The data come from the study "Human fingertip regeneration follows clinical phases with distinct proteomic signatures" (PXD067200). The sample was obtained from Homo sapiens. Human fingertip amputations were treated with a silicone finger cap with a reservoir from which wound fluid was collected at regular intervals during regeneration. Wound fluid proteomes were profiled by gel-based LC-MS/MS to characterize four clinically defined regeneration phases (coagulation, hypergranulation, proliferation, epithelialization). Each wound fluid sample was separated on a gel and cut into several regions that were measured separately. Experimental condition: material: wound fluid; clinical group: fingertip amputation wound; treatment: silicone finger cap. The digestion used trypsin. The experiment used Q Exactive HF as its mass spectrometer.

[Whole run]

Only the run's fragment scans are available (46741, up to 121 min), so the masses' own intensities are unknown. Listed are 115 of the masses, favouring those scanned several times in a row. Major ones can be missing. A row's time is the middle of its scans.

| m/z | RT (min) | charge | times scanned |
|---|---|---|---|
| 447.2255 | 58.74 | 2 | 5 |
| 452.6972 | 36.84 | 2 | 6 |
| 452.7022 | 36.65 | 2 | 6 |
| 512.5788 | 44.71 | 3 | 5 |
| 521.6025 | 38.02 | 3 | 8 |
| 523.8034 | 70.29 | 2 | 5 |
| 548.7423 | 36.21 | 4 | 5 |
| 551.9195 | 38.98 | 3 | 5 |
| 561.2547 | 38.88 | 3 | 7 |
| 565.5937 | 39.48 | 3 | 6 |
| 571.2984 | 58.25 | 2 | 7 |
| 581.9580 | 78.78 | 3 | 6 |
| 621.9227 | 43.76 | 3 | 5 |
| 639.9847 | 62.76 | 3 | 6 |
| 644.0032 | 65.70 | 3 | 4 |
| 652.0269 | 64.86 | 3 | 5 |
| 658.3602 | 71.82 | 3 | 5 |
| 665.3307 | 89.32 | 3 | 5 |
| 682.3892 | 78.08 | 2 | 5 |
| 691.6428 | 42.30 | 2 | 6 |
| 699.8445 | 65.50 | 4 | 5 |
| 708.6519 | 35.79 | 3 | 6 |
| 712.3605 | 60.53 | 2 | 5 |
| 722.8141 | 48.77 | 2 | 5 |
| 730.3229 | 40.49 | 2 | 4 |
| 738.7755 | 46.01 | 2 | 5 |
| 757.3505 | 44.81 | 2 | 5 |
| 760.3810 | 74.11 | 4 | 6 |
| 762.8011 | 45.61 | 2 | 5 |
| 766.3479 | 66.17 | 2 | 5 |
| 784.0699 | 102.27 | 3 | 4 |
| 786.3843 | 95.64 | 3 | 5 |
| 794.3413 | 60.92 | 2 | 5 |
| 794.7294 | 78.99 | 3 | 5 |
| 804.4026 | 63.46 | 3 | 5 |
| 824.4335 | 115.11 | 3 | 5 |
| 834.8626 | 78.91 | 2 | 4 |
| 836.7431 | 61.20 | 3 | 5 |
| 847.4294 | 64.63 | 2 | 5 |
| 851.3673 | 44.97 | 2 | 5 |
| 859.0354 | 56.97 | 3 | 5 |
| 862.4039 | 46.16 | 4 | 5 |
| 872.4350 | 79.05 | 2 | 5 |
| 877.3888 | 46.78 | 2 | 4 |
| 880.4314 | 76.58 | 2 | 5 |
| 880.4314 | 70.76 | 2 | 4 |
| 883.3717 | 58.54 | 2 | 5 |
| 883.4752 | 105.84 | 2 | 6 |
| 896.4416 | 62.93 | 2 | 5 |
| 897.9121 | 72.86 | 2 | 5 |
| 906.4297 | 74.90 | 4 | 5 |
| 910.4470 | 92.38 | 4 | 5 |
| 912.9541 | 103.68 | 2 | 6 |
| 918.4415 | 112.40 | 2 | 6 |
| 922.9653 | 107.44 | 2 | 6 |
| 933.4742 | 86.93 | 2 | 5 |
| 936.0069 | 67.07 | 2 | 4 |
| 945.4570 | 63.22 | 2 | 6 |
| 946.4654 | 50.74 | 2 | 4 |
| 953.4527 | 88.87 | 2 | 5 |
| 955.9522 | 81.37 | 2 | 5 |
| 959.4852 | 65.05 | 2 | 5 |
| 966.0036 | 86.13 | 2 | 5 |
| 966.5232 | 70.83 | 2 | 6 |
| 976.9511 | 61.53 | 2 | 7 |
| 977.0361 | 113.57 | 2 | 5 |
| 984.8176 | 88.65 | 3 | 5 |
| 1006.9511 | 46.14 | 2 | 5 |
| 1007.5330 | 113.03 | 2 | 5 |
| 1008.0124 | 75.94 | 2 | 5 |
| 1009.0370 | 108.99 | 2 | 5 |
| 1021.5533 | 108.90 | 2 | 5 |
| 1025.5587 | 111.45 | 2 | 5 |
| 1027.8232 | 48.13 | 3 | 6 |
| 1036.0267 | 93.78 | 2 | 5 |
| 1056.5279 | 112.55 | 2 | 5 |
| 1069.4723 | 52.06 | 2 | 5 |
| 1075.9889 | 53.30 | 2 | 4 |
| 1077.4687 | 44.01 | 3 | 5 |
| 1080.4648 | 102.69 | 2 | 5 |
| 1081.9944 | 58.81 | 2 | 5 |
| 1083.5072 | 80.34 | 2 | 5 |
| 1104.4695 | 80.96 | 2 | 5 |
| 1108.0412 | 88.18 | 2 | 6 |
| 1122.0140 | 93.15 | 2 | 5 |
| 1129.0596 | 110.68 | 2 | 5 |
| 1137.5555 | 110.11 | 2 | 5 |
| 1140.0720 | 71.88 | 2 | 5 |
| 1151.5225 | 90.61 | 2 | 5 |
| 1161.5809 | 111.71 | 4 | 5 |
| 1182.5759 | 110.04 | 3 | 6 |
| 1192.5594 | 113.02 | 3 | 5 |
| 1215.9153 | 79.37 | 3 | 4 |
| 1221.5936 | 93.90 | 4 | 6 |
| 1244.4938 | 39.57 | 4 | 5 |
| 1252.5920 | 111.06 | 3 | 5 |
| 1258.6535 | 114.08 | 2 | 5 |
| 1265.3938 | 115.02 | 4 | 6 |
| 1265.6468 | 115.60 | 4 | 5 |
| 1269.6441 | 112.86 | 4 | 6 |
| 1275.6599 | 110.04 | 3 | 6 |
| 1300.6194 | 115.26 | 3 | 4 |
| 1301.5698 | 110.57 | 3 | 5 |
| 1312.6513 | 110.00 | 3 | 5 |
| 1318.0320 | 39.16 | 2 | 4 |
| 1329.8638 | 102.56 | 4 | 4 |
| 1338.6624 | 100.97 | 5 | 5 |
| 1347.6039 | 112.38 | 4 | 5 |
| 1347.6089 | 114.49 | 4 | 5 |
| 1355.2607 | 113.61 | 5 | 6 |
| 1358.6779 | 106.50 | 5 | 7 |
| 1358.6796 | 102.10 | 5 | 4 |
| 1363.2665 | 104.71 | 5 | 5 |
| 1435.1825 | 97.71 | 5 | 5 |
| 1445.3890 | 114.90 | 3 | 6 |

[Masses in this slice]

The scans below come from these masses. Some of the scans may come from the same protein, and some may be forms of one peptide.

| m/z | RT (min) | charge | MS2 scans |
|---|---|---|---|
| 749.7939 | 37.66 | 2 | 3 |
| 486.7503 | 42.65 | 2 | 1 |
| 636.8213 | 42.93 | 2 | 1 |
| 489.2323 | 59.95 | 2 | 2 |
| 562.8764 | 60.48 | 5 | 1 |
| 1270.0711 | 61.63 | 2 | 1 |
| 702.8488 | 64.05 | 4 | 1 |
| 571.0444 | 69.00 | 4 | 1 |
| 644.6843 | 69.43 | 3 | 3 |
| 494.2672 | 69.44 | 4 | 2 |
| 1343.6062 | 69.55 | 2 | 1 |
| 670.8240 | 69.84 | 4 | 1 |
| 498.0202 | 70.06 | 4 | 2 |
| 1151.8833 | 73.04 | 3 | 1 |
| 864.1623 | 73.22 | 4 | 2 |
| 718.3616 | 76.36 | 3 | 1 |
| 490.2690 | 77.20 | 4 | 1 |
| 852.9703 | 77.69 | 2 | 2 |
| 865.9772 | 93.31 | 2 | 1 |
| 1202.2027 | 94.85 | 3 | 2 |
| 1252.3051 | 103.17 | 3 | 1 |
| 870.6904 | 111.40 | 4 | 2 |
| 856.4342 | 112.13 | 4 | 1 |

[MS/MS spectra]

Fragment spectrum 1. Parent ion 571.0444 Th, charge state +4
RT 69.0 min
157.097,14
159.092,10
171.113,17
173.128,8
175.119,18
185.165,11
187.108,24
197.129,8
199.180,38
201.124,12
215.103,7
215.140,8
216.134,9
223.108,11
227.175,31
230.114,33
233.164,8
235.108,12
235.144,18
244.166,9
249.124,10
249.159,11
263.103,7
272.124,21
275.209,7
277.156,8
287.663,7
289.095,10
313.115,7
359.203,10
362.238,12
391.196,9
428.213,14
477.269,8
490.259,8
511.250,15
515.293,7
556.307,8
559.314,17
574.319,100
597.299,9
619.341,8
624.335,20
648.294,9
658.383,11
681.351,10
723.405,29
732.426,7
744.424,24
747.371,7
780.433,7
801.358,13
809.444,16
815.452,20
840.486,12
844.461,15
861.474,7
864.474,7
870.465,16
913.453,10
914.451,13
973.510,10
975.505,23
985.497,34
Peak identities:
275.21  y2 +KK
362.24  y3 +S
477.27  y4 +D
574.32  y5 +P
287.66  y5++
744.42  y7 +GI
815.45  y8 +A
619.34  b5
732.43  b6 +L
861.47  b7 +E
975.51  b8 +N
597.30  b10++ +SM
556.31  y5-H2O
844.46  b7-NH3
235.14  a2
289.10  C[+57.0215]AG internal
428.21  PDSK internal
Likeliest peptide: VYKDLLENSMLC[+57.0215]AGIPDSKK
Estimated confidence: secure, 99%
Lower-ranked matches: nothing close

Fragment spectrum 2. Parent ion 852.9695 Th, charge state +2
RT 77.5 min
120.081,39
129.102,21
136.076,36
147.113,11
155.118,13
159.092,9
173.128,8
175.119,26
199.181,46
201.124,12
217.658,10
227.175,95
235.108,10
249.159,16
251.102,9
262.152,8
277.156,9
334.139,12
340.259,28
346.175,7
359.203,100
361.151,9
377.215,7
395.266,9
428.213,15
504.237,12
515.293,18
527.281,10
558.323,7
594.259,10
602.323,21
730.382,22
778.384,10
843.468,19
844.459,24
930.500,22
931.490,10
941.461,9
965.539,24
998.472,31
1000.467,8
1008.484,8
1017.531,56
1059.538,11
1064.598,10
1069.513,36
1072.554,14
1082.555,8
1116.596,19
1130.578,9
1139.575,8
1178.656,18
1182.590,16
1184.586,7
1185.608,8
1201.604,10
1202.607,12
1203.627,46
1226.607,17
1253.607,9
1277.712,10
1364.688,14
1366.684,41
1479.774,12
Peak identities:
175.12  y1 +R
262.15  y2 +S
359.20  y3 +P
515.29  y5 +GV
602.32  y6 +S
730.38  y7 +Q
843.47  y8 +L
1202.61  y12
227.18  b2 +LL
340.26  b3 +I
199.18  a2
844.46  precursor-NH3++
136.08  imm. Y
Likeliest peptide: LLIYSASNLQSGVPSR
Estimated confidence: probable, 95%
Lower-ranked matches: nothing close

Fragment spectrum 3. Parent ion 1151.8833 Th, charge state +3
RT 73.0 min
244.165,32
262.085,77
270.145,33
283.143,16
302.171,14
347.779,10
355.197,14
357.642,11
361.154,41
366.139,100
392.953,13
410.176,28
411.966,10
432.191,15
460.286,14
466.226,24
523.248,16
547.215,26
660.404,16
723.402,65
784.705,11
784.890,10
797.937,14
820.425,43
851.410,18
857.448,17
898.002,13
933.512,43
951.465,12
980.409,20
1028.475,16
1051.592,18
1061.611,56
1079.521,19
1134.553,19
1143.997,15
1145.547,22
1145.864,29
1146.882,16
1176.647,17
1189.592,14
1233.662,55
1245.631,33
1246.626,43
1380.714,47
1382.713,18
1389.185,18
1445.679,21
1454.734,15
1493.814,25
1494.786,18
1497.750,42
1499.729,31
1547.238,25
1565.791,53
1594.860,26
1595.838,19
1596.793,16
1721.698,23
Peak identities:
460.29  y4
660.40  y6 +TV
820.43  y7 +C[+57.0215]
933.51  y8 +L
1061.61  y9 +K
1176.65  y10 +D
1233.66  y11 +G
1380.71  y12 +F
1493.81  y13 +L
1594.86  y14 +T
797.94  y14++
1051.59  y18++
1547.24  y27++
1596.79  y28++ +V
262.09  b2 +TC[+57.0215]
361.15  b3 +V
432.19  b4 +A
547.22  b5 +D
857.45  y15-H2O++
1028.48  b18-H2O++
1145.86  precursor-H2O+++
Likeliest peptide: TC[+57.0215]VADESAENC[+57.0215]DK[+42.0470]SLHTLFGDKLC[+57.0215]TVATLR
Estimated confidence: probable, 85%
Lower-ranked matches: none of these [outside chance, 15%]

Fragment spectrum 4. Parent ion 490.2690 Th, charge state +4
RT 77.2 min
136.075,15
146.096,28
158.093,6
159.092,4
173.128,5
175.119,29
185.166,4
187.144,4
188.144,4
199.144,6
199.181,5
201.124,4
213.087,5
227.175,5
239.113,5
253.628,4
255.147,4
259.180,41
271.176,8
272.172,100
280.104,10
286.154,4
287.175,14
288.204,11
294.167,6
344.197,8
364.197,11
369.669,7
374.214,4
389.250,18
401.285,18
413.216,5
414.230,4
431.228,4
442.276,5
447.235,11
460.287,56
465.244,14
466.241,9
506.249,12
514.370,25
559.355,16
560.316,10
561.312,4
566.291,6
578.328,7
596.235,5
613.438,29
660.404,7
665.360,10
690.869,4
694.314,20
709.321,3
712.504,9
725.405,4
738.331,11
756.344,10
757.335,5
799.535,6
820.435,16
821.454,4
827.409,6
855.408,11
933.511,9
Against scan 3, the neutral mass is about 1495.58 Da lighter. The peaks in common include scan 3's y4, y6, y7 and y8.
Peak identities:
175.12  y1 +R
288.20  y2 +L
389.25  y3 +T
460.29  y4 +A
559.36  y5 +V
660.40  y6 +T
820.44  y7 +C[+57.0215]
933.51  y8 +L
690.87  y12++
364.20  b3 +[+26.0157]-SLH
465.24  b4 +T
578.33  b5 +L
158.09  y1-NH3
271.18  y2-NH3
442.28  y4-H2O
447.24  b4-H2O
560.32  b5-H2O
199.14  a2
Likeliest peptide: [+26.0157]-SLHTLFGDKLC[+57.0215]TVATLR
Estimated confidence: probable, 85%
Lower-ranked matches: none of these [outside chance, 15%]

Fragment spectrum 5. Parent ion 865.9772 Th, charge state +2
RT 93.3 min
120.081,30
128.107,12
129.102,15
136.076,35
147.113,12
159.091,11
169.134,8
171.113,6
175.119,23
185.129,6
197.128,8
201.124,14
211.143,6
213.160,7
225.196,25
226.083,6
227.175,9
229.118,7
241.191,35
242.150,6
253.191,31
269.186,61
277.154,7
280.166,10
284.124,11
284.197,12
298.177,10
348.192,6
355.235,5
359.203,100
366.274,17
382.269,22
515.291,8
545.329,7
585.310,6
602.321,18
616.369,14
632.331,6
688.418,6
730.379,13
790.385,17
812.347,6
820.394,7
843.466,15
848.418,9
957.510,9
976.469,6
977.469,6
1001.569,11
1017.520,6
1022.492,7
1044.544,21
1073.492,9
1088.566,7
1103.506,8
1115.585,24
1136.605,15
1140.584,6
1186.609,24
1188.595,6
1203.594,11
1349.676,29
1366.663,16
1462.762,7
Relative to scan 2, this peptide measures about 26.02 Da heavier. Recurring here: that scan's y1, y3, y5, y6, y7 and y8. Shifted by that mass: scan 2's b2 to 253.19, b3 to 366.27.
Peak identities:
175.12  y1 +R
359.20  y3 +PS
515.29  y5 +GV
602.32  y6 +S
730.38  y7 +Q
843.47  y8 +L
957.51  y9 +N
1044.54  y10 +S
1115.59  y11 +A
253.19  b2 +[+26.0157]-LL
366.27  b3 +I
616.37  b5 +YS
1001.57  b9
225.20  a2
136.08  imm. Y
Likeliest peptide: [+26.0157]-LLIYSASNLQSGVPSR
Estimated confidence: probable, 85%
Lower-ranked matches: none of these [outside chance, 15%]

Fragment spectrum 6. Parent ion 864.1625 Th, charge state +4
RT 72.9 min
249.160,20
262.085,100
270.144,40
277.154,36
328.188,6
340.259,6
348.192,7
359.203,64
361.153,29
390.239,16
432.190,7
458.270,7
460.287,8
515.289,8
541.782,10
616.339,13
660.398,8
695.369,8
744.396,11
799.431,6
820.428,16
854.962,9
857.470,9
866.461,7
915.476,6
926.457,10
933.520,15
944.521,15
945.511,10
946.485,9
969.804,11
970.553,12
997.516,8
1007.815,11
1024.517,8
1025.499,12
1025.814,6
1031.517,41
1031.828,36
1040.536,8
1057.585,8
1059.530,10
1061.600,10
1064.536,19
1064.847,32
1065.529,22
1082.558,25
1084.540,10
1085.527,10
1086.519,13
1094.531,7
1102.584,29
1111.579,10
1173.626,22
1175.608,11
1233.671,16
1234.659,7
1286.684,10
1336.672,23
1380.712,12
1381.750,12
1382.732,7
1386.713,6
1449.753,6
Peak identities:
460.29  y4
660.40  y6 +TV
820.43  y7 +C[+57.0215]
933.52  y8 +L
1061.60  y9 +K
1233.67  y11 +GD
1380.71  y12 +F
866.46  y15++ +HTL
969.80  y25+++
1031.83  y27+++ +AD
1064.85  y28+++ +V
262.09  b2 +TC[+57.0215]
361.15  b3 +V
432.19  b4 +A
857.47  y15-H2O++
Likeliest peptide: TC[+57.0215]VADESAENC[+57.0215]DK[+42.0106]SLHTLFGDKLC[+57.0215]TVATLR
Estimated confidence: outside chance, 30%
Lower-ranked matches: none of these [favoured, 70%]

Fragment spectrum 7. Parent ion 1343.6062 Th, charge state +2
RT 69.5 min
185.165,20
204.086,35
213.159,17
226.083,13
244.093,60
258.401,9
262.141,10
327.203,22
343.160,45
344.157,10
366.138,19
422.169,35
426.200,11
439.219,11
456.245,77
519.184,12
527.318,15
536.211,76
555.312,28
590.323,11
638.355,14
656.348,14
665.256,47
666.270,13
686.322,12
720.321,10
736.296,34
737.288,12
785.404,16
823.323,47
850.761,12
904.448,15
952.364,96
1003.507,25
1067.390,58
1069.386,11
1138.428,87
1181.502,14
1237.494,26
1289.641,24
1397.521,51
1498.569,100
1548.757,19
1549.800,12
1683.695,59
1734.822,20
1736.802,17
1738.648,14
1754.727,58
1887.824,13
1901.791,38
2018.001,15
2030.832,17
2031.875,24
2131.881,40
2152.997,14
Peak identities:
262.14  y2 +DK
422.17  y3 +C[+57.0215]
536.21  y4 +N
665.26  y5 +E
736.30  y6 +A
823.32  y7 +S
952.36  y8 +E
1067.39  y9 +D
1138.43  y10 +A
1237.49  y11 +V
1397.52  y12 +C[+57.0215]
1498.57  y13 +T
1683.70  y14 +K[+57.0215]
1754.73  y15 +A
1901.79  y16 +F
2030.83  y17 +E
2131.88  y18 +T
213.16  b2 +LV
327.20  b3 +N
456.25  b4 +E
555.31  b5 +V
785.40  b7 +TE
1003.51  b9 +FA
1548.76  b13
1734.82  b15 +AD
519.18  y4-NH3
439.22  b4-NH3
638.36  b6-H2O
185.17  a2
527.32  a5
226.08  NE-H2O internal
244.09  NE internal
343.16  VNE internal
Likeliest peptide: LVNEVTEFAK[+57.0215]TC[+57.0215]VADESAENC[+57.0215]DK
Estimated confidence: probable, 90%
Lower-ranked matches: nothing close

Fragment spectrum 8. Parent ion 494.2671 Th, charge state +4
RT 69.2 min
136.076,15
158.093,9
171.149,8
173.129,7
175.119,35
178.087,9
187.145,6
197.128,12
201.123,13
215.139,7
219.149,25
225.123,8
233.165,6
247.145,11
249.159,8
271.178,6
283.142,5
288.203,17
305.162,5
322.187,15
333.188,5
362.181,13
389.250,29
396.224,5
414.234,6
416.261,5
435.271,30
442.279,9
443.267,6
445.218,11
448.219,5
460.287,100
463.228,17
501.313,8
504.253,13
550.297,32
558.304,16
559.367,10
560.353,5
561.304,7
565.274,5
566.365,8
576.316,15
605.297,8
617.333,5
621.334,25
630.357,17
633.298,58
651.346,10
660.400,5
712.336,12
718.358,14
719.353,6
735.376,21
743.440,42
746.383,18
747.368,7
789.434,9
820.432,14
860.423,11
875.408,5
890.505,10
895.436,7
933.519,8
Compared with scan 4, the neutral mass is about 15.99 Da heavier. The peaks in common include scan 4's y1, y2, y3, y4, y6, y7 and y8.
Peak identities:
175.12  y1 +R
288.20  y2 +L
389.25  y3 +T
460.29  y4 +A
660.40  y6 +TV
820.43  y7 +C[+57.0215]
933.52  y8 +L
617.33  y11++ +GDK
158.09  y1-NH3
271.18  y2-NH3
442.28  y4-H2O
225.12  b2-H2O
362.18  b3-H2O
463.23  b4-H2O
576.32  b5-H2O
895.44  b8-H2O
448.22  b8-H2O++
215.14  a2
414.23  GDKL internal
Likeliest peptide: [+42.0106]-SLHTLFGDKLC[+57.0215]TVATLR
Estimated confidence: probable, 85%
Lower-ranked matches: none of these [outside chance, 15%]

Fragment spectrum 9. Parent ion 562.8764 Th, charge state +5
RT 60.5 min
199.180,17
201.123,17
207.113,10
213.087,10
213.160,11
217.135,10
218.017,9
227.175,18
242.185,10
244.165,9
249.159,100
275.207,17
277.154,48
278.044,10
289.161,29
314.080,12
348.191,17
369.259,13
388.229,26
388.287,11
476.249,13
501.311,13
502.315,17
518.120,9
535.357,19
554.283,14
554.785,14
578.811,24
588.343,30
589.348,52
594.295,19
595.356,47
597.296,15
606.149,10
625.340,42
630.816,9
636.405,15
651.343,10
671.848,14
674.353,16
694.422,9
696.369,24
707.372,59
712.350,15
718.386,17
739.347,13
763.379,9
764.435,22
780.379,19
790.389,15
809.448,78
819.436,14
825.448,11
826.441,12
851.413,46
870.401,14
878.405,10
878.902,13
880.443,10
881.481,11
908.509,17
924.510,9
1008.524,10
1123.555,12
Peak identities: none made
Likeliest peptide: unidentified

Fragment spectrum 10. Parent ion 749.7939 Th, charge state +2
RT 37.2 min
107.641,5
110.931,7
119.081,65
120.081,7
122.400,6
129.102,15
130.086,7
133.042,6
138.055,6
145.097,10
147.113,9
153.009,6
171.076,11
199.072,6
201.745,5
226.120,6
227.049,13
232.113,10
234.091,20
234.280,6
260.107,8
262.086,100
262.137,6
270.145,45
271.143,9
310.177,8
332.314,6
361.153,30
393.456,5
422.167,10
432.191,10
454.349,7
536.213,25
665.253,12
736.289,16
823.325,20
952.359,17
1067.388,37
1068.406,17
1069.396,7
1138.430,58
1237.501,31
Against scan 7, this peptide measures about 1187.62 Da lighter. Recurring here: that scan's y4, y5, y6, y7, y8, y9, y10 and y11.
Peak identities:
147.11  y1 +K
262.14  y2 +D
422.17  y3 +C[+57.0215]
536.21  y4 +N
665.25  y5 +E
736.29  y6 +A
823.33  y7 +S
952.36  y8 +E
1067.39  y9 +D
1138.43  y10 +A
1237.50  y11 +V
262.09  b2 +TC[+57.0215]
361.15  b3 +V
432.19  b4 +A
129.10  y1-H2O
130.09  y1-NH3
234.09  a2
232.11  C[+57.0215]V-CO internal
260.11  C[+57.0215]V internal
133.04  imm. C(cam)
Likeliest peptide: TC[+57.0215]VADESAENC[+57.0215]DK
Estimated confidence: secure, 99%
Lower-ranked matches: nothing close

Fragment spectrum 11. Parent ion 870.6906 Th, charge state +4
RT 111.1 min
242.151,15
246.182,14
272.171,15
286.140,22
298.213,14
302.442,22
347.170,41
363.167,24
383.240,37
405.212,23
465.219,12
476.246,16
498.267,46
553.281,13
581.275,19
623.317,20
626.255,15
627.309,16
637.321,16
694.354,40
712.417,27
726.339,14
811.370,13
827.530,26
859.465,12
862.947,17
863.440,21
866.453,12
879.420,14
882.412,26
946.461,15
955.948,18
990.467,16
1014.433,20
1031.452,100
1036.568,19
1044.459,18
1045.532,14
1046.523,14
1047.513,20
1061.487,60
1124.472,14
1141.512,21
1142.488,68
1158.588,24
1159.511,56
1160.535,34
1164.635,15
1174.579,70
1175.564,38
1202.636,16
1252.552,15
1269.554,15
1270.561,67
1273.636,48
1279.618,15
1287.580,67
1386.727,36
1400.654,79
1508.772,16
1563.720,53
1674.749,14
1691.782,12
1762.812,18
Peak identities:
246.18  y2 +VK
383.24  y3 +H
498.27  y4 +D
627.31  y5 +E
1031.45  y8 +C[+57.0215]PF
1159.51  y9 +Q
1287.58  y10 +Q
1400.65  y11 +L
1563.72  y12 +Y
1691.78  y13 +Q
1762.81  y14 +A
1047.51  y17++ +IAF
286.14  b3 +DLG
990.47  b8
1061.49  b9 +A
1174.58  b10 +L
1273.64  b11 +V
637.32  b11++
1386.73  b12 +L
859.47  b15++ +IAF
1014.43  y8-NH3
1141.51  y9-H2O
1142.49  y9-NH3
1269.55  y10-H2O
1270.56  y10-NH3
1674.75  y13-NH3
946.46  y15-H2O++
1044.46  b9-NH3
242.15  LQ internal
298.21  LIA internal
347.17  FAQ internal
363.17  AQY internal
405.21  QYL internal
476.25  AQYL internal
626.26  PFEDH internal
Likeliest peptide: DLGEENFK[+57.0215]ALVLIAFAQYLQQC[+57.0215]PFEDHVK
Estimated confidence: uncertain, 45%
Lower-ranked matches: DLGE[+57.0215]ENFKALVLIAFAQYLQQC[+57.0215]PFEDHVK [outside chance, 10%]; DLGEE[+57.0215]NFKALVLIAFAQYLQQC[+57.0215]PFEDHVK [outside chance, 10%]; D[+57.0215]LGEENFKALVLIAFAQYLQQC[+57.0215]PFEDHVK [outside chance, 10%]; none of these [outside chance, 25%]
The site of the modification is ambiguous.

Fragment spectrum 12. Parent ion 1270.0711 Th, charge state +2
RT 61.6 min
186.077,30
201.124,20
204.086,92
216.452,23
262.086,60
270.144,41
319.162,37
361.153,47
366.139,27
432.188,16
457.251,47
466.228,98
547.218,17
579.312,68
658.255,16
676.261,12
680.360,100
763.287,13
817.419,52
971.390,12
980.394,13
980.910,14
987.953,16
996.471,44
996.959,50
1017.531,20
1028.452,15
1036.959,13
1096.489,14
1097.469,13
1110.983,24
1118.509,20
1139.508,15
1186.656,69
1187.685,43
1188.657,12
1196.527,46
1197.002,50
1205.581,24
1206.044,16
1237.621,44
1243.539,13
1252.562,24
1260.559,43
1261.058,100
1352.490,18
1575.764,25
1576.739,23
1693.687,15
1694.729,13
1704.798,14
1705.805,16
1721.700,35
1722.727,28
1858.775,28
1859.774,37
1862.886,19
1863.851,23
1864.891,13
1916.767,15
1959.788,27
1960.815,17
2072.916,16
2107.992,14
Against scan 3, the neutral mass is about 914.50 Da lighter. The peaks in common include that scan's b2, b3, b4 and b5. Moved by the same mass: scan 3's y11 to 319.16 (y3 here), y13 to 579.31 (y5 here), y14 to 680.36 (y6 here).
Peak identities:
319.16  y3 +GDK
466.23  y4 +F
579.31  y5 +L
680.36  y6 +T
817.42  y7 +H
1017.53  y9 +SL
1187.69  y10 +K[+42.0470]
1705.81  y14
996.96  y17++ +ESA
2107.99  y18 +D
262.09  b2 +TC[+57.0215]
361.15  b3 +V
432.19  b4 +A
547.22  b5 +D
676.26  b6 +E
763.29  b7 +S
1352.49  b12
1722.73  b15 +K[+42.0470]SL
1859.77  b16 +H
1960.82  b17 +T
980.91  b17++
1110.98  b19++ +LF
1139.51  b20++ +G
1197.00  b21++ +D
987.95  y17-H2O++
658.26  b6-H2O
1028.45  b18-H2O++
1694.73  a15
1261.06  precursor-H2O++
201.12  SL internal
Likeliest peptide: TC[+57.0215]VADESAENC[+57.0215]DK[+42.0470]SLHTLFGDK
Estimated confidence: probable, 90%
Lower-ranked matches: nothing close

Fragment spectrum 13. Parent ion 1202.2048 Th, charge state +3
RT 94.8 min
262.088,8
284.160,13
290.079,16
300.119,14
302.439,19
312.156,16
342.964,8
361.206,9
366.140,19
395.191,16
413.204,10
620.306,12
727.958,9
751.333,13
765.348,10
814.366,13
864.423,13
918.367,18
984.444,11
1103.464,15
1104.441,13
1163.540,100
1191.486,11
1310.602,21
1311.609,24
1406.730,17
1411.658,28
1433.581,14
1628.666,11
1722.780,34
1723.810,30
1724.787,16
Peak identities:
361.21  y3 +DVK
620.31  y5 +C[+57.0215]V
751.33  y6 +M
864.42  y7 +L
1163.54  y10 +PSD
1310.60  y11 +F
1411.66  y12 +T
1722.78  y15 +PDV
290.08  b2 +C[+57.0215]E
1103.46  b10
1433.58  b13 +SGW
262.09  a2
300.12  SPD internal
312.16  PDV internal
413.20  PDVT internal
1311.61  y11 isotope
Likeliest peptide: C[+57.0215]EPPGTTC[+57.0215]TVSGWGTTTSPDVTFPSDLMC[+57.0215]VDVK as its M+2 isotope
Estimated confidence: probable, 90%
Lower-ranked matches: nothing close

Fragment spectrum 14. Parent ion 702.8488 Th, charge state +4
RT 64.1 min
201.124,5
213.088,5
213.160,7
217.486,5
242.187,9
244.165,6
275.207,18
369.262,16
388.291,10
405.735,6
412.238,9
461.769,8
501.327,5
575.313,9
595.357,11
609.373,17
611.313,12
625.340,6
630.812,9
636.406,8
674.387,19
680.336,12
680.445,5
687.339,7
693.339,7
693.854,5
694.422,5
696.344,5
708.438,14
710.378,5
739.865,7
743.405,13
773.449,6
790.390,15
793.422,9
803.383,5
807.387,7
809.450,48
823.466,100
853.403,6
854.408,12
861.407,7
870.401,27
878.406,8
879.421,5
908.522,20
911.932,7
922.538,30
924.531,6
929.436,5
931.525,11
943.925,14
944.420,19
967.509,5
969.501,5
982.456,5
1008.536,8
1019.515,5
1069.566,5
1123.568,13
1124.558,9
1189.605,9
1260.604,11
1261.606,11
Peak identities:
275.21  y2 +KK
388.29  y3 +L
636.41  y5 +TF
1008.54  y8 +NEE
1123.57  y9 +D
1260.60  y10 +H
630.81  y10++
739.87  y12++ +AF
790.39  y13++ +T
870.40  y14++ +C[+57.0215]
943.93  y15++ +M[+15.9949]
213.16  b2 +LV
369.26  b3 +R
609.37  b5 +PE[+14.0157]
708.44  b6 +V
823.47  b7 +D
412.24  b7++
922.54  b8 +V
461.77  b8++
1069.57  b9 +M[+15.9949]
861.41  y14-H2O++
680.45  a6
242.19  LK internal
944.42  y15++ isotope
1261.61  y10 isotope
Likeliest peptide: LVRPE[+14.0157]VDVM[+15.9949]C[+57.0215]TAFHDNEETFLKK
Estimated confidence: favoured, 75%
Lower-ranked matches: LVRPEVD[+14.0157]VM[+15.9949]C[+57.0215]TAFHDNEETFLKK [outside chance, 10%]; none of these [outside chance, 15%]
The site of the modification is ambiguous.

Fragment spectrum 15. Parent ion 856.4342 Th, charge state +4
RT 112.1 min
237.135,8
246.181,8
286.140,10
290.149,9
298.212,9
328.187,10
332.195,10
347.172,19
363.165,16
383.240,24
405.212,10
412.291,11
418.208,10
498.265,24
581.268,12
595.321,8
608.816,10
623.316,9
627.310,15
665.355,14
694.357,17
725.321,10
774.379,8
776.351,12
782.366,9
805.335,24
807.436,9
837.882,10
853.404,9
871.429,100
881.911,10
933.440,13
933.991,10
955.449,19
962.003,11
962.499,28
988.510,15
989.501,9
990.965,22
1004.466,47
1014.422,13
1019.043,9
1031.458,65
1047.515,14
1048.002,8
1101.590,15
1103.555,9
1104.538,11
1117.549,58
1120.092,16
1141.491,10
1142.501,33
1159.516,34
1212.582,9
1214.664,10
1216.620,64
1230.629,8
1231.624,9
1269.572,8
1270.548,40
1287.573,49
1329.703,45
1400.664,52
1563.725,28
Peak identities:
246.18  y2 +VK
383.24  y3 +H
498.27  y4 +D
627.31  y5 +E
774.38  y6 +F
871.43  y7 +P
1031.46  y8 +C[+57.0215]
1159.52  y9 +Q
1287.57  y10 +Q
1400.66  y11 +L
1563.73  y12 +Y
782.37  y12++
881.91  y14++ +AQ
955.45  y15++ +F
990.97  y16++ +A
1047.52  y17++ +I
286.14  b3 +DLG
805.34  b7
933.44  b8 +K
1004.47  b9 +A
1117.55  b10 +L
1216.62  b11 +V
608.82  b11++
1329.70  b12 +L
665.36  b12++
1142.50  y9-NH3
1269.57  y10-H2O
1270.55  y10-NH3
837.88  y13-NH3++
237.14  HV internal
290.15  AFA internal
298.21  LIA internal
332.20  IAF internal
347.17  FAQ internal
363.17  AQY internal
405.21  QYL internal
412.29  KALV internal
418.21  AFAQ internal
725.32  PFEDHV internal
Likeliest peptide: DLGEENFKALVLIAFAQYLQQC[+57.0215]PFEDHVK
Estimated confidence: secure, 99%
Lower-ranked matches: nothing close

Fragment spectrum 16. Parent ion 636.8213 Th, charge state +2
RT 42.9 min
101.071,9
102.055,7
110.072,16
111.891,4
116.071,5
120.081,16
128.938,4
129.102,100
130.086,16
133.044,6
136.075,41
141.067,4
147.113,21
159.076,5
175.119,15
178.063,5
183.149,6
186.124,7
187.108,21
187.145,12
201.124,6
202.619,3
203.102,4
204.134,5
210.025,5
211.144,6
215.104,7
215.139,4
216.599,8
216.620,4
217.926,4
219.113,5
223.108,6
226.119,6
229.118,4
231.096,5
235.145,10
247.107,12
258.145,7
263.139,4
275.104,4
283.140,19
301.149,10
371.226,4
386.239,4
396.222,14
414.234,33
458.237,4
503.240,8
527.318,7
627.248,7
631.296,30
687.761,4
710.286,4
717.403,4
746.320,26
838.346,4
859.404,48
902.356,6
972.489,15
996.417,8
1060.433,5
Peak identities:
175.12  y1 +R
503.24  y4 +PC[+57.0215]A
631.30  y6 +GA
746.32  y7 +D
859.40  y8 +I
972.49  y9 +I
301.15  b3 +GDK
414.23  b4 +I
527.32  b5 +I
283.14  b3-H2O
396.22  b4-H2O
386.24  a4
226.12  GAP internal
133.04  imm. C(cam)
Likeliest peptide: GDKIIDGAPC[+57.0215]AR
Estimated confidence: secure, 99%
Lower-ranked matches: nothing close

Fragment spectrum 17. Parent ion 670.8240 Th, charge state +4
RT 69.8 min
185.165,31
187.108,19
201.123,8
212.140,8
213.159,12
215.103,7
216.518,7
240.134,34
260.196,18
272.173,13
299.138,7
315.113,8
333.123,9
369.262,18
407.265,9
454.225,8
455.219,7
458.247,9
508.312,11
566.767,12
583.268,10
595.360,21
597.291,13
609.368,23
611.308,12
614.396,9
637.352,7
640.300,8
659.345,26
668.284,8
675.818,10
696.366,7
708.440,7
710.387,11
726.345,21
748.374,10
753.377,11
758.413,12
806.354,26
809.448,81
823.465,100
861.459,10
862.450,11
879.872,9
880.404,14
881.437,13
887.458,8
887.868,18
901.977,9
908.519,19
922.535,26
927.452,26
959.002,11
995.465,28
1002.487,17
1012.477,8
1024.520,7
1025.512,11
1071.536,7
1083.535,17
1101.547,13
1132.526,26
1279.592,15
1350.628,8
Peak identities: none made
Likeliest peptide: not identified

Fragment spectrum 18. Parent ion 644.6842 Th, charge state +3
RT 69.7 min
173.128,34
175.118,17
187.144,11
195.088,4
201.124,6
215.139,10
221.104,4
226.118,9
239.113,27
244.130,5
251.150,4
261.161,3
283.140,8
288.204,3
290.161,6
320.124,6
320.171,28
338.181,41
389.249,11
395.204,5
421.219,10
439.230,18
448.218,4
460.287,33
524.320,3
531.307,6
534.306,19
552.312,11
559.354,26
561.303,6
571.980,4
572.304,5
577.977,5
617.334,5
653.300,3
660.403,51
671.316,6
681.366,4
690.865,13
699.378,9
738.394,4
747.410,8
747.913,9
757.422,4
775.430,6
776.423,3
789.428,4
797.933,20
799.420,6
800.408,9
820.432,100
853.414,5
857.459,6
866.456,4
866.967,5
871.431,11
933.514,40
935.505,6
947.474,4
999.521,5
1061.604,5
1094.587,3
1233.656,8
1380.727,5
Against scan 4, this peptide measures about 26.02 Da lighter. Recurring here: scan 4's y2, y3, y4, y5, y6, y7, y8 and y12++. Shifted by that mass: scan 4's b3 to 338.18, b4 to 439.23, b5 to 552.31.
Peak identities:
175.12  y1 +R
288.20  y2 +L
389.25  y3 +T
460.29  y4 +A
559.35  y5 +V
660.40  y6 +T
820.43  y7 +C[+57.0215]
933.51  y8 +L
1061.60  y9 +K
531.31  y9++
1233.66  y11 +GD
617.33  y11++
1380.73  y12 +F
690.87  y12++
747.41  y13++ +L
797.93  y14++ +T
866.46  y15++ +H
577.98  y15+++
201.12  b2 +SL
338.18  b3 +H
439.23  b4 +T
552.31  b5 +L
699.38  b6 +F
871.43  b8 +GD
999.52  b9 +K
857.46  y15-H2O++
320.17  b3-H2O
421.22  b4-H2O
534.31  b5-H2O
681.37  b6-H2O
738.39  b7-H2O
853.41  b8-H2O
1094.59  b10-H2O
173.13  a2
524.32  a5
187.14  TL-CO internal
215.14  TL internal
221.10  HT-H2O internal
239.11  HT internal
244.13  DK internal
251.15  LH internal
261.16  LF internal
320.12  FGD internal
448.22  FGDK internal
747.91  y13++ isotope
Likeliest peptide: SLHTLFGDKLC[+57.0215]TVATLR
Estimated confidence: secure, 99%
Lower-ranked matches: nothing close

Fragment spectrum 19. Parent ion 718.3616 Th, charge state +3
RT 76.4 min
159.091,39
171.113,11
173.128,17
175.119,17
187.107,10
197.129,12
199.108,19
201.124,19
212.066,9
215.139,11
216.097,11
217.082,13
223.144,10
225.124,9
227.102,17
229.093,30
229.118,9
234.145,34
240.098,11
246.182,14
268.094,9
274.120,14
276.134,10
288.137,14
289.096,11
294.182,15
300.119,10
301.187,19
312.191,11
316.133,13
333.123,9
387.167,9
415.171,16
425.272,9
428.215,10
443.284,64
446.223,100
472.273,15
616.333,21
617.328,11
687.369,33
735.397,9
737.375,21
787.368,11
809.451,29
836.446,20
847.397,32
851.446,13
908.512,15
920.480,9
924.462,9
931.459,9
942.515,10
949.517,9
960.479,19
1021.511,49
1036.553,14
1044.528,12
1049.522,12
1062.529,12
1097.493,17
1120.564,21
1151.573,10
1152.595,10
Against scan 1, the neutral mass is about 128.09 Da lighter. Shifted by that mass: that scan's y5 to 446.22 (y4 here), y7 to 616.33 (y6 here), y8 to 687.37 (y7 here).
Peak identities:
234.15  y2 +SK
446.22  y4 +PD
616.33  y6 +GI
687.37  y7 +A
847.40  y8 +C[+57.0215]
960.48  y9 +L
428.22  y4-H2O
1044.53  b9-H2O
289.10  C[+57.0215]AG internal
300.12  PDS internal
333.12  NSM internal
Likeliest peptide: VYKDLLENSMLC[+57.0215]AGIPDSK
Estimated confidence: probable, 90%
Lower-ranked matches: nothing close

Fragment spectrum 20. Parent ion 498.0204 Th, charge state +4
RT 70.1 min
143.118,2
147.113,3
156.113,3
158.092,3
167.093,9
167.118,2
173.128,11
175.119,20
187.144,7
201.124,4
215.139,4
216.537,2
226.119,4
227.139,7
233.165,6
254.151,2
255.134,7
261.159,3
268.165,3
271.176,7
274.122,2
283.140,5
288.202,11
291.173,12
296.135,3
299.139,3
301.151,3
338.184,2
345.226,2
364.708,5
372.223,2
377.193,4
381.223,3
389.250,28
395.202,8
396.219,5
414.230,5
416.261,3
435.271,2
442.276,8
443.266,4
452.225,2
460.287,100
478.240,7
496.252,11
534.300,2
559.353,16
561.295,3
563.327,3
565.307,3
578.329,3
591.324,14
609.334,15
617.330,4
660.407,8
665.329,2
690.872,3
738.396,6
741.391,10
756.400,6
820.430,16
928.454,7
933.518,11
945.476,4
Relative to scan 18, the neutral mass is about 57.02 Da heavier. The peaks in common include scan 18's y3, y4, y5, y6, y7, y8, y11++ and y12++. Shifted by that mass: that scan's b3 to 395.20, b4 to 496.25, b5 to 609.33, b6 to 756.40, b8 to 928.45.
Peak identities:
175.12  y1 +R
288.20  y2 +L
389.25  y3 +T
460.29  y4 +A
559.35  y5 +V
660.41  y6 +T
820.43  y7 +C[+57.0215]
933.52  y8 +L
617.33  y11++ +GDK
690.87  y12++ +F
201.12  b2 +SL
395.20  b3 +H[+57.0215]
496.25  b4 +T
609.33  b5 +L
756.40  b6 +F
928.45  b8 +GD
665.33  b11++ +KLC[+57.0215]
158.09  y1-NH3
271.18  y2-NH3
372.22  y3-NH3
442.28  y4-H2O
443.27  y4-NH3
377.19  b3-H2O
478.24  b4-H2O
591.32  b5-H2O
738.40  b6-H2O
173.13  a2
187.14  TL-CO internal
215.14  TL internal
233.17  LF-CO internal
261.16  LF internal
274.12  LC[+57.0215] internal
296.14  H[+57.0215]T internal
301.15  GDK internal
Likeliest peptide: SLH[+57.0215]TLFGDKLC[+57.0215]TVATLR
Estimated confidence: uncertain, 50%
Lower-ranked matches: [+57.0215]-SLHTLFGDKLC[+57.0215]TVATLR [outside chance, 25%]; none of these [outside chance, 25%]
The site of the modification is ambiguous.

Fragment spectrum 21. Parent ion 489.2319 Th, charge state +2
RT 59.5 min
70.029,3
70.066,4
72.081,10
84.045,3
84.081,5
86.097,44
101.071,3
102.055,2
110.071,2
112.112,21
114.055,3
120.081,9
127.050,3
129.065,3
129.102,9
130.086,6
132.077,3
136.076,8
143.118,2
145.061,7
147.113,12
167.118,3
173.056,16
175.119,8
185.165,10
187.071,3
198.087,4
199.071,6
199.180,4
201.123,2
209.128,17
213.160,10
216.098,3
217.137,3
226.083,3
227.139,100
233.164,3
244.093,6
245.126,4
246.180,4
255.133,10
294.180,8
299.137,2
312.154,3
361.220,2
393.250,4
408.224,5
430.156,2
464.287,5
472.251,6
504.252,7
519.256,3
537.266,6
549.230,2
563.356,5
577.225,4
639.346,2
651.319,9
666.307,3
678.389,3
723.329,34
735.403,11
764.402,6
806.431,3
Peak identities:
147.11  y1 +K
294.18  y2 +F
408.22  y3 +N
537.27  y4 +E
666.31  y5 +E
723.33  y6 +G
255.13  b2 +[+26.0157]-DL
312.15  b3 +G
129.10  y1-H2O
130.09  y1-NH3
519.26  y4-H2O
114.06  a1
227.14  a2
187.07  GE internal
216.10  EN-CO internal
226.08  EN-H2O internal
244.09  EN internal
430.16  GEEN internal
84.05  imm. E-H2O
84.08  imm. K-NH3
86.10  imm. L/I
102.06  imm. E
120.08  imm. F
Likeliest peptide: [+26.0157]-DLGEENFK
Estimated confidence: probable, 85%
Lower-ranked matches: none of these [outside chance, 15%]

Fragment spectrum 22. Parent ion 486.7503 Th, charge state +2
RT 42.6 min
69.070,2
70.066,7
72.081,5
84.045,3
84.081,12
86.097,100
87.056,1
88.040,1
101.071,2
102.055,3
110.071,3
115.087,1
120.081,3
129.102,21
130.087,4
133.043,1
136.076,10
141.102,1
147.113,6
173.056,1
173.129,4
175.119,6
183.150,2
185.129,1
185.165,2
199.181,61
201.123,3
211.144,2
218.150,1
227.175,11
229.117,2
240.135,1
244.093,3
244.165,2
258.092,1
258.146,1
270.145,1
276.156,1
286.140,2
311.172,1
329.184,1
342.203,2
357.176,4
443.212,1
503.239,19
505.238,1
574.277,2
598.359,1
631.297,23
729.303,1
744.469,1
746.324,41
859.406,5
Against scan 16, the neutral mass is about 300.14 Da lighter. Shared peaks include scan 16's y1, y4, y6, y7 and y8. Shifted by that mass: that scan's b5 to 227.18 (b2 here).
Peak identities:
175.12  y1 +R
503.24  y4 +PC[+57.0215]A
574.28  y5 +A
631.30  y6 +G
746.32  y7 +D
859.41  y8 +I
227.18  b2 +II
342.20  b3 +D
729.30  y7-NH3
199.18  a2
173.06  DG internal
201.12  ID-CO internal
229.12  ID internal
244.09  DGA internal
258.09  PC[+57.0215] internal
286.14  IDG internal
357.18  IDGA internal
70.07  imm. P
86.10  imm. L/I
88.04  imm. D
133.04  imm. C(cam)
Likeliest peptide: IIDGAPC[+57.0215]AR
Estimated confidence: secure, 99%
Lower-ranked matches: nothing close

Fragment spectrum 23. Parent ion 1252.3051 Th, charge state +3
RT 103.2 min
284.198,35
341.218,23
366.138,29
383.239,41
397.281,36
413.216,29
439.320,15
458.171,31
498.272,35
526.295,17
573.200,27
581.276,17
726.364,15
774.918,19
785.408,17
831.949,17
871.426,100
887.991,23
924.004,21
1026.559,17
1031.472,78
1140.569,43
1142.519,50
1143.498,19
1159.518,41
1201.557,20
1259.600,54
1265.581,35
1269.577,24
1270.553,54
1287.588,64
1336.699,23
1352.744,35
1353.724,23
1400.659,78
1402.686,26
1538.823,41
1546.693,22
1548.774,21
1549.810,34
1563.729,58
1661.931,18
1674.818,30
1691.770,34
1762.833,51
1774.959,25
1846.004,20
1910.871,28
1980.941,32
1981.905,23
Peak identities:
383.24  y3 +HVK
498.27  y4 +D
871.43  y7 +PFE
1031.47  y8 +C[+57.0215]
1159.52  y9 +Q
1287.59  y10 +Q
1400.66  y11 +L
1563.73  y12 +Y
1691.77  y13 +Q
1762.83  y14 +A
1980.94  y16 +AF
774.92  b13++
1774.96  b15 +LI
887.99  b15++
1846.00  b16 +A
1269.58  y10-H2O
1270.55  y10-NH3
1546.69  y12-NH3
1353.72  b23-H2O++
284.20  ALV internal
397.28  ALVL internal
Likeliest peptide: FK[+57.0215]DLGEENFKALVLIAFAQYLQQC[+57.0215]PFEDHVK
Estimated confidence: outside chance, 15%
Lower-ranked matches: FKDLGEENFK[+57.0215]ALVLIAFAQYLQQC[+57.0215]PFEDHVK [outside chance, 15%]; none of these [favoured, 70%]
The site of the modification is ambiguous.

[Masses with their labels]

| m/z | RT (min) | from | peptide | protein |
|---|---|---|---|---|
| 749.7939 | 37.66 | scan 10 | TC[+57.0215]VADESAENC[+57.0215]DK | ALB |
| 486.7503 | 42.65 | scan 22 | IIDGAPC[+57.0215]AR | KLK7 |
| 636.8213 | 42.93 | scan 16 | GDKIIDGAPC[+57.0215]AR | KLK7 |
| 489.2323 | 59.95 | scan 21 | [+26.0157]-DLGEENFK | ALB |
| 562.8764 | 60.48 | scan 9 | not assigned | - |
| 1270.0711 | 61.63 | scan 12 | TC[+57.0215]VADESAENC[+57.0215]DK[+42.0470]SLHTLFGDK | ALB |
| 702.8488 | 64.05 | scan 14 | LVRPE[+14.0157]VDVM[+15.9949]C[+57.0215]TAFHDNEETFLKK (site uncertain) | ALB |
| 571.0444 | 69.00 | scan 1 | VYKDLLENSMLC[+57.0215]AGIPDSKK | KLK7 |
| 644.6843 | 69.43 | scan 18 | SLHTLFGDKLC[+57.0215]TVATLR | ALB |
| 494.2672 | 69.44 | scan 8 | [+42.0106]-SLHTLFGDKLC[+57.0215]TVATLR | ALB |
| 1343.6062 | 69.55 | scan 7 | LVNEVTEFAK[+57.0215]TC[+57.0215]VADESAENC[+57.0215]DK | ALB |
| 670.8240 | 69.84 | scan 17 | not assigned | - |
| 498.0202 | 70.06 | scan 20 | SLH[+57.0215]TLFGDKLC[+57.0215]TVATLR (uncertain) | ALB, if the peptide is right |
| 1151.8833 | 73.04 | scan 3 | TC[+57.0215]VADESAENC[+57.0215]DK[+42.0470]SLHTLFGDKLC[+57.0215]TVATLR | ALB |
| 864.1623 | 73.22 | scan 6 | TC[+57.0215]VADESAENC[+57.0215]DK[+42.0106]SLHTLFGDKLC[+57.0215]TVATLR (only a guess) | ALB, if the peptide is right |
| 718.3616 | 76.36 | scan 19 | VYKDLLENSMLC[+57.0215]AGIPDSK | KLK7 |
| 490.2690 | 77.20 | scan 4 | [+26.0157]-SLHTLFGDKLC[+57.0215]TVATLR | ALB |
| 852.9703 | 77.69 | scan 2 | LLIYSASNLQSGVPSR | IGKV1-37 |
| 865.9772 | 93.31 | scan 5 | [+26.0157]-LLIYSASNLQSGVPSR | IGKV1-37 |
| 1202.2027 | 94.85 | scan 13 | C[+57.0215]EPPGTTC[+57.0215]TVSGWGTTTSPDVTFPSDLMC[+57.0215]VDVK as its M+2 isotope | KLK7 |
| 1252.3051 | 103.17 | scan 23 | FK[+57.0215]DLGEENFKALVLIAFAQYLQQC[+57.0215]PFEDHVK (only a guess) | ALB, if the peptide is right |
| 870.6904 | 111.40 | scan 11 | DLGEENFK[+57.0215]ALVLIAFAQYLQQC[+57.0215]PFEDHVK (only a guess) | ALB, if the peptide is right |
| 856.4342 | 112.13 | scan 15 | DLGEENFKALVLIAFAQYLQQC[+57.0215]PFEDHVK | ALB |

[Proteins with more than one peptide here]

- Scans 1, 13, 16, 19 and 22: 5 peptides of Kallikrein-7 (KLK7, P49862). These scans cover residues 27-38, 137-169 and 179-198 of its 253 residues.
- Scans 3, 4, 7, 8, 10, 12, 14, 15, 18 and 21: 8 peptides of Albumin (ALB, P02768). These scans cover residues 37-105 and 139-161 of its 609 residues. Scans 6, 11, 20 and 23 may belong here too.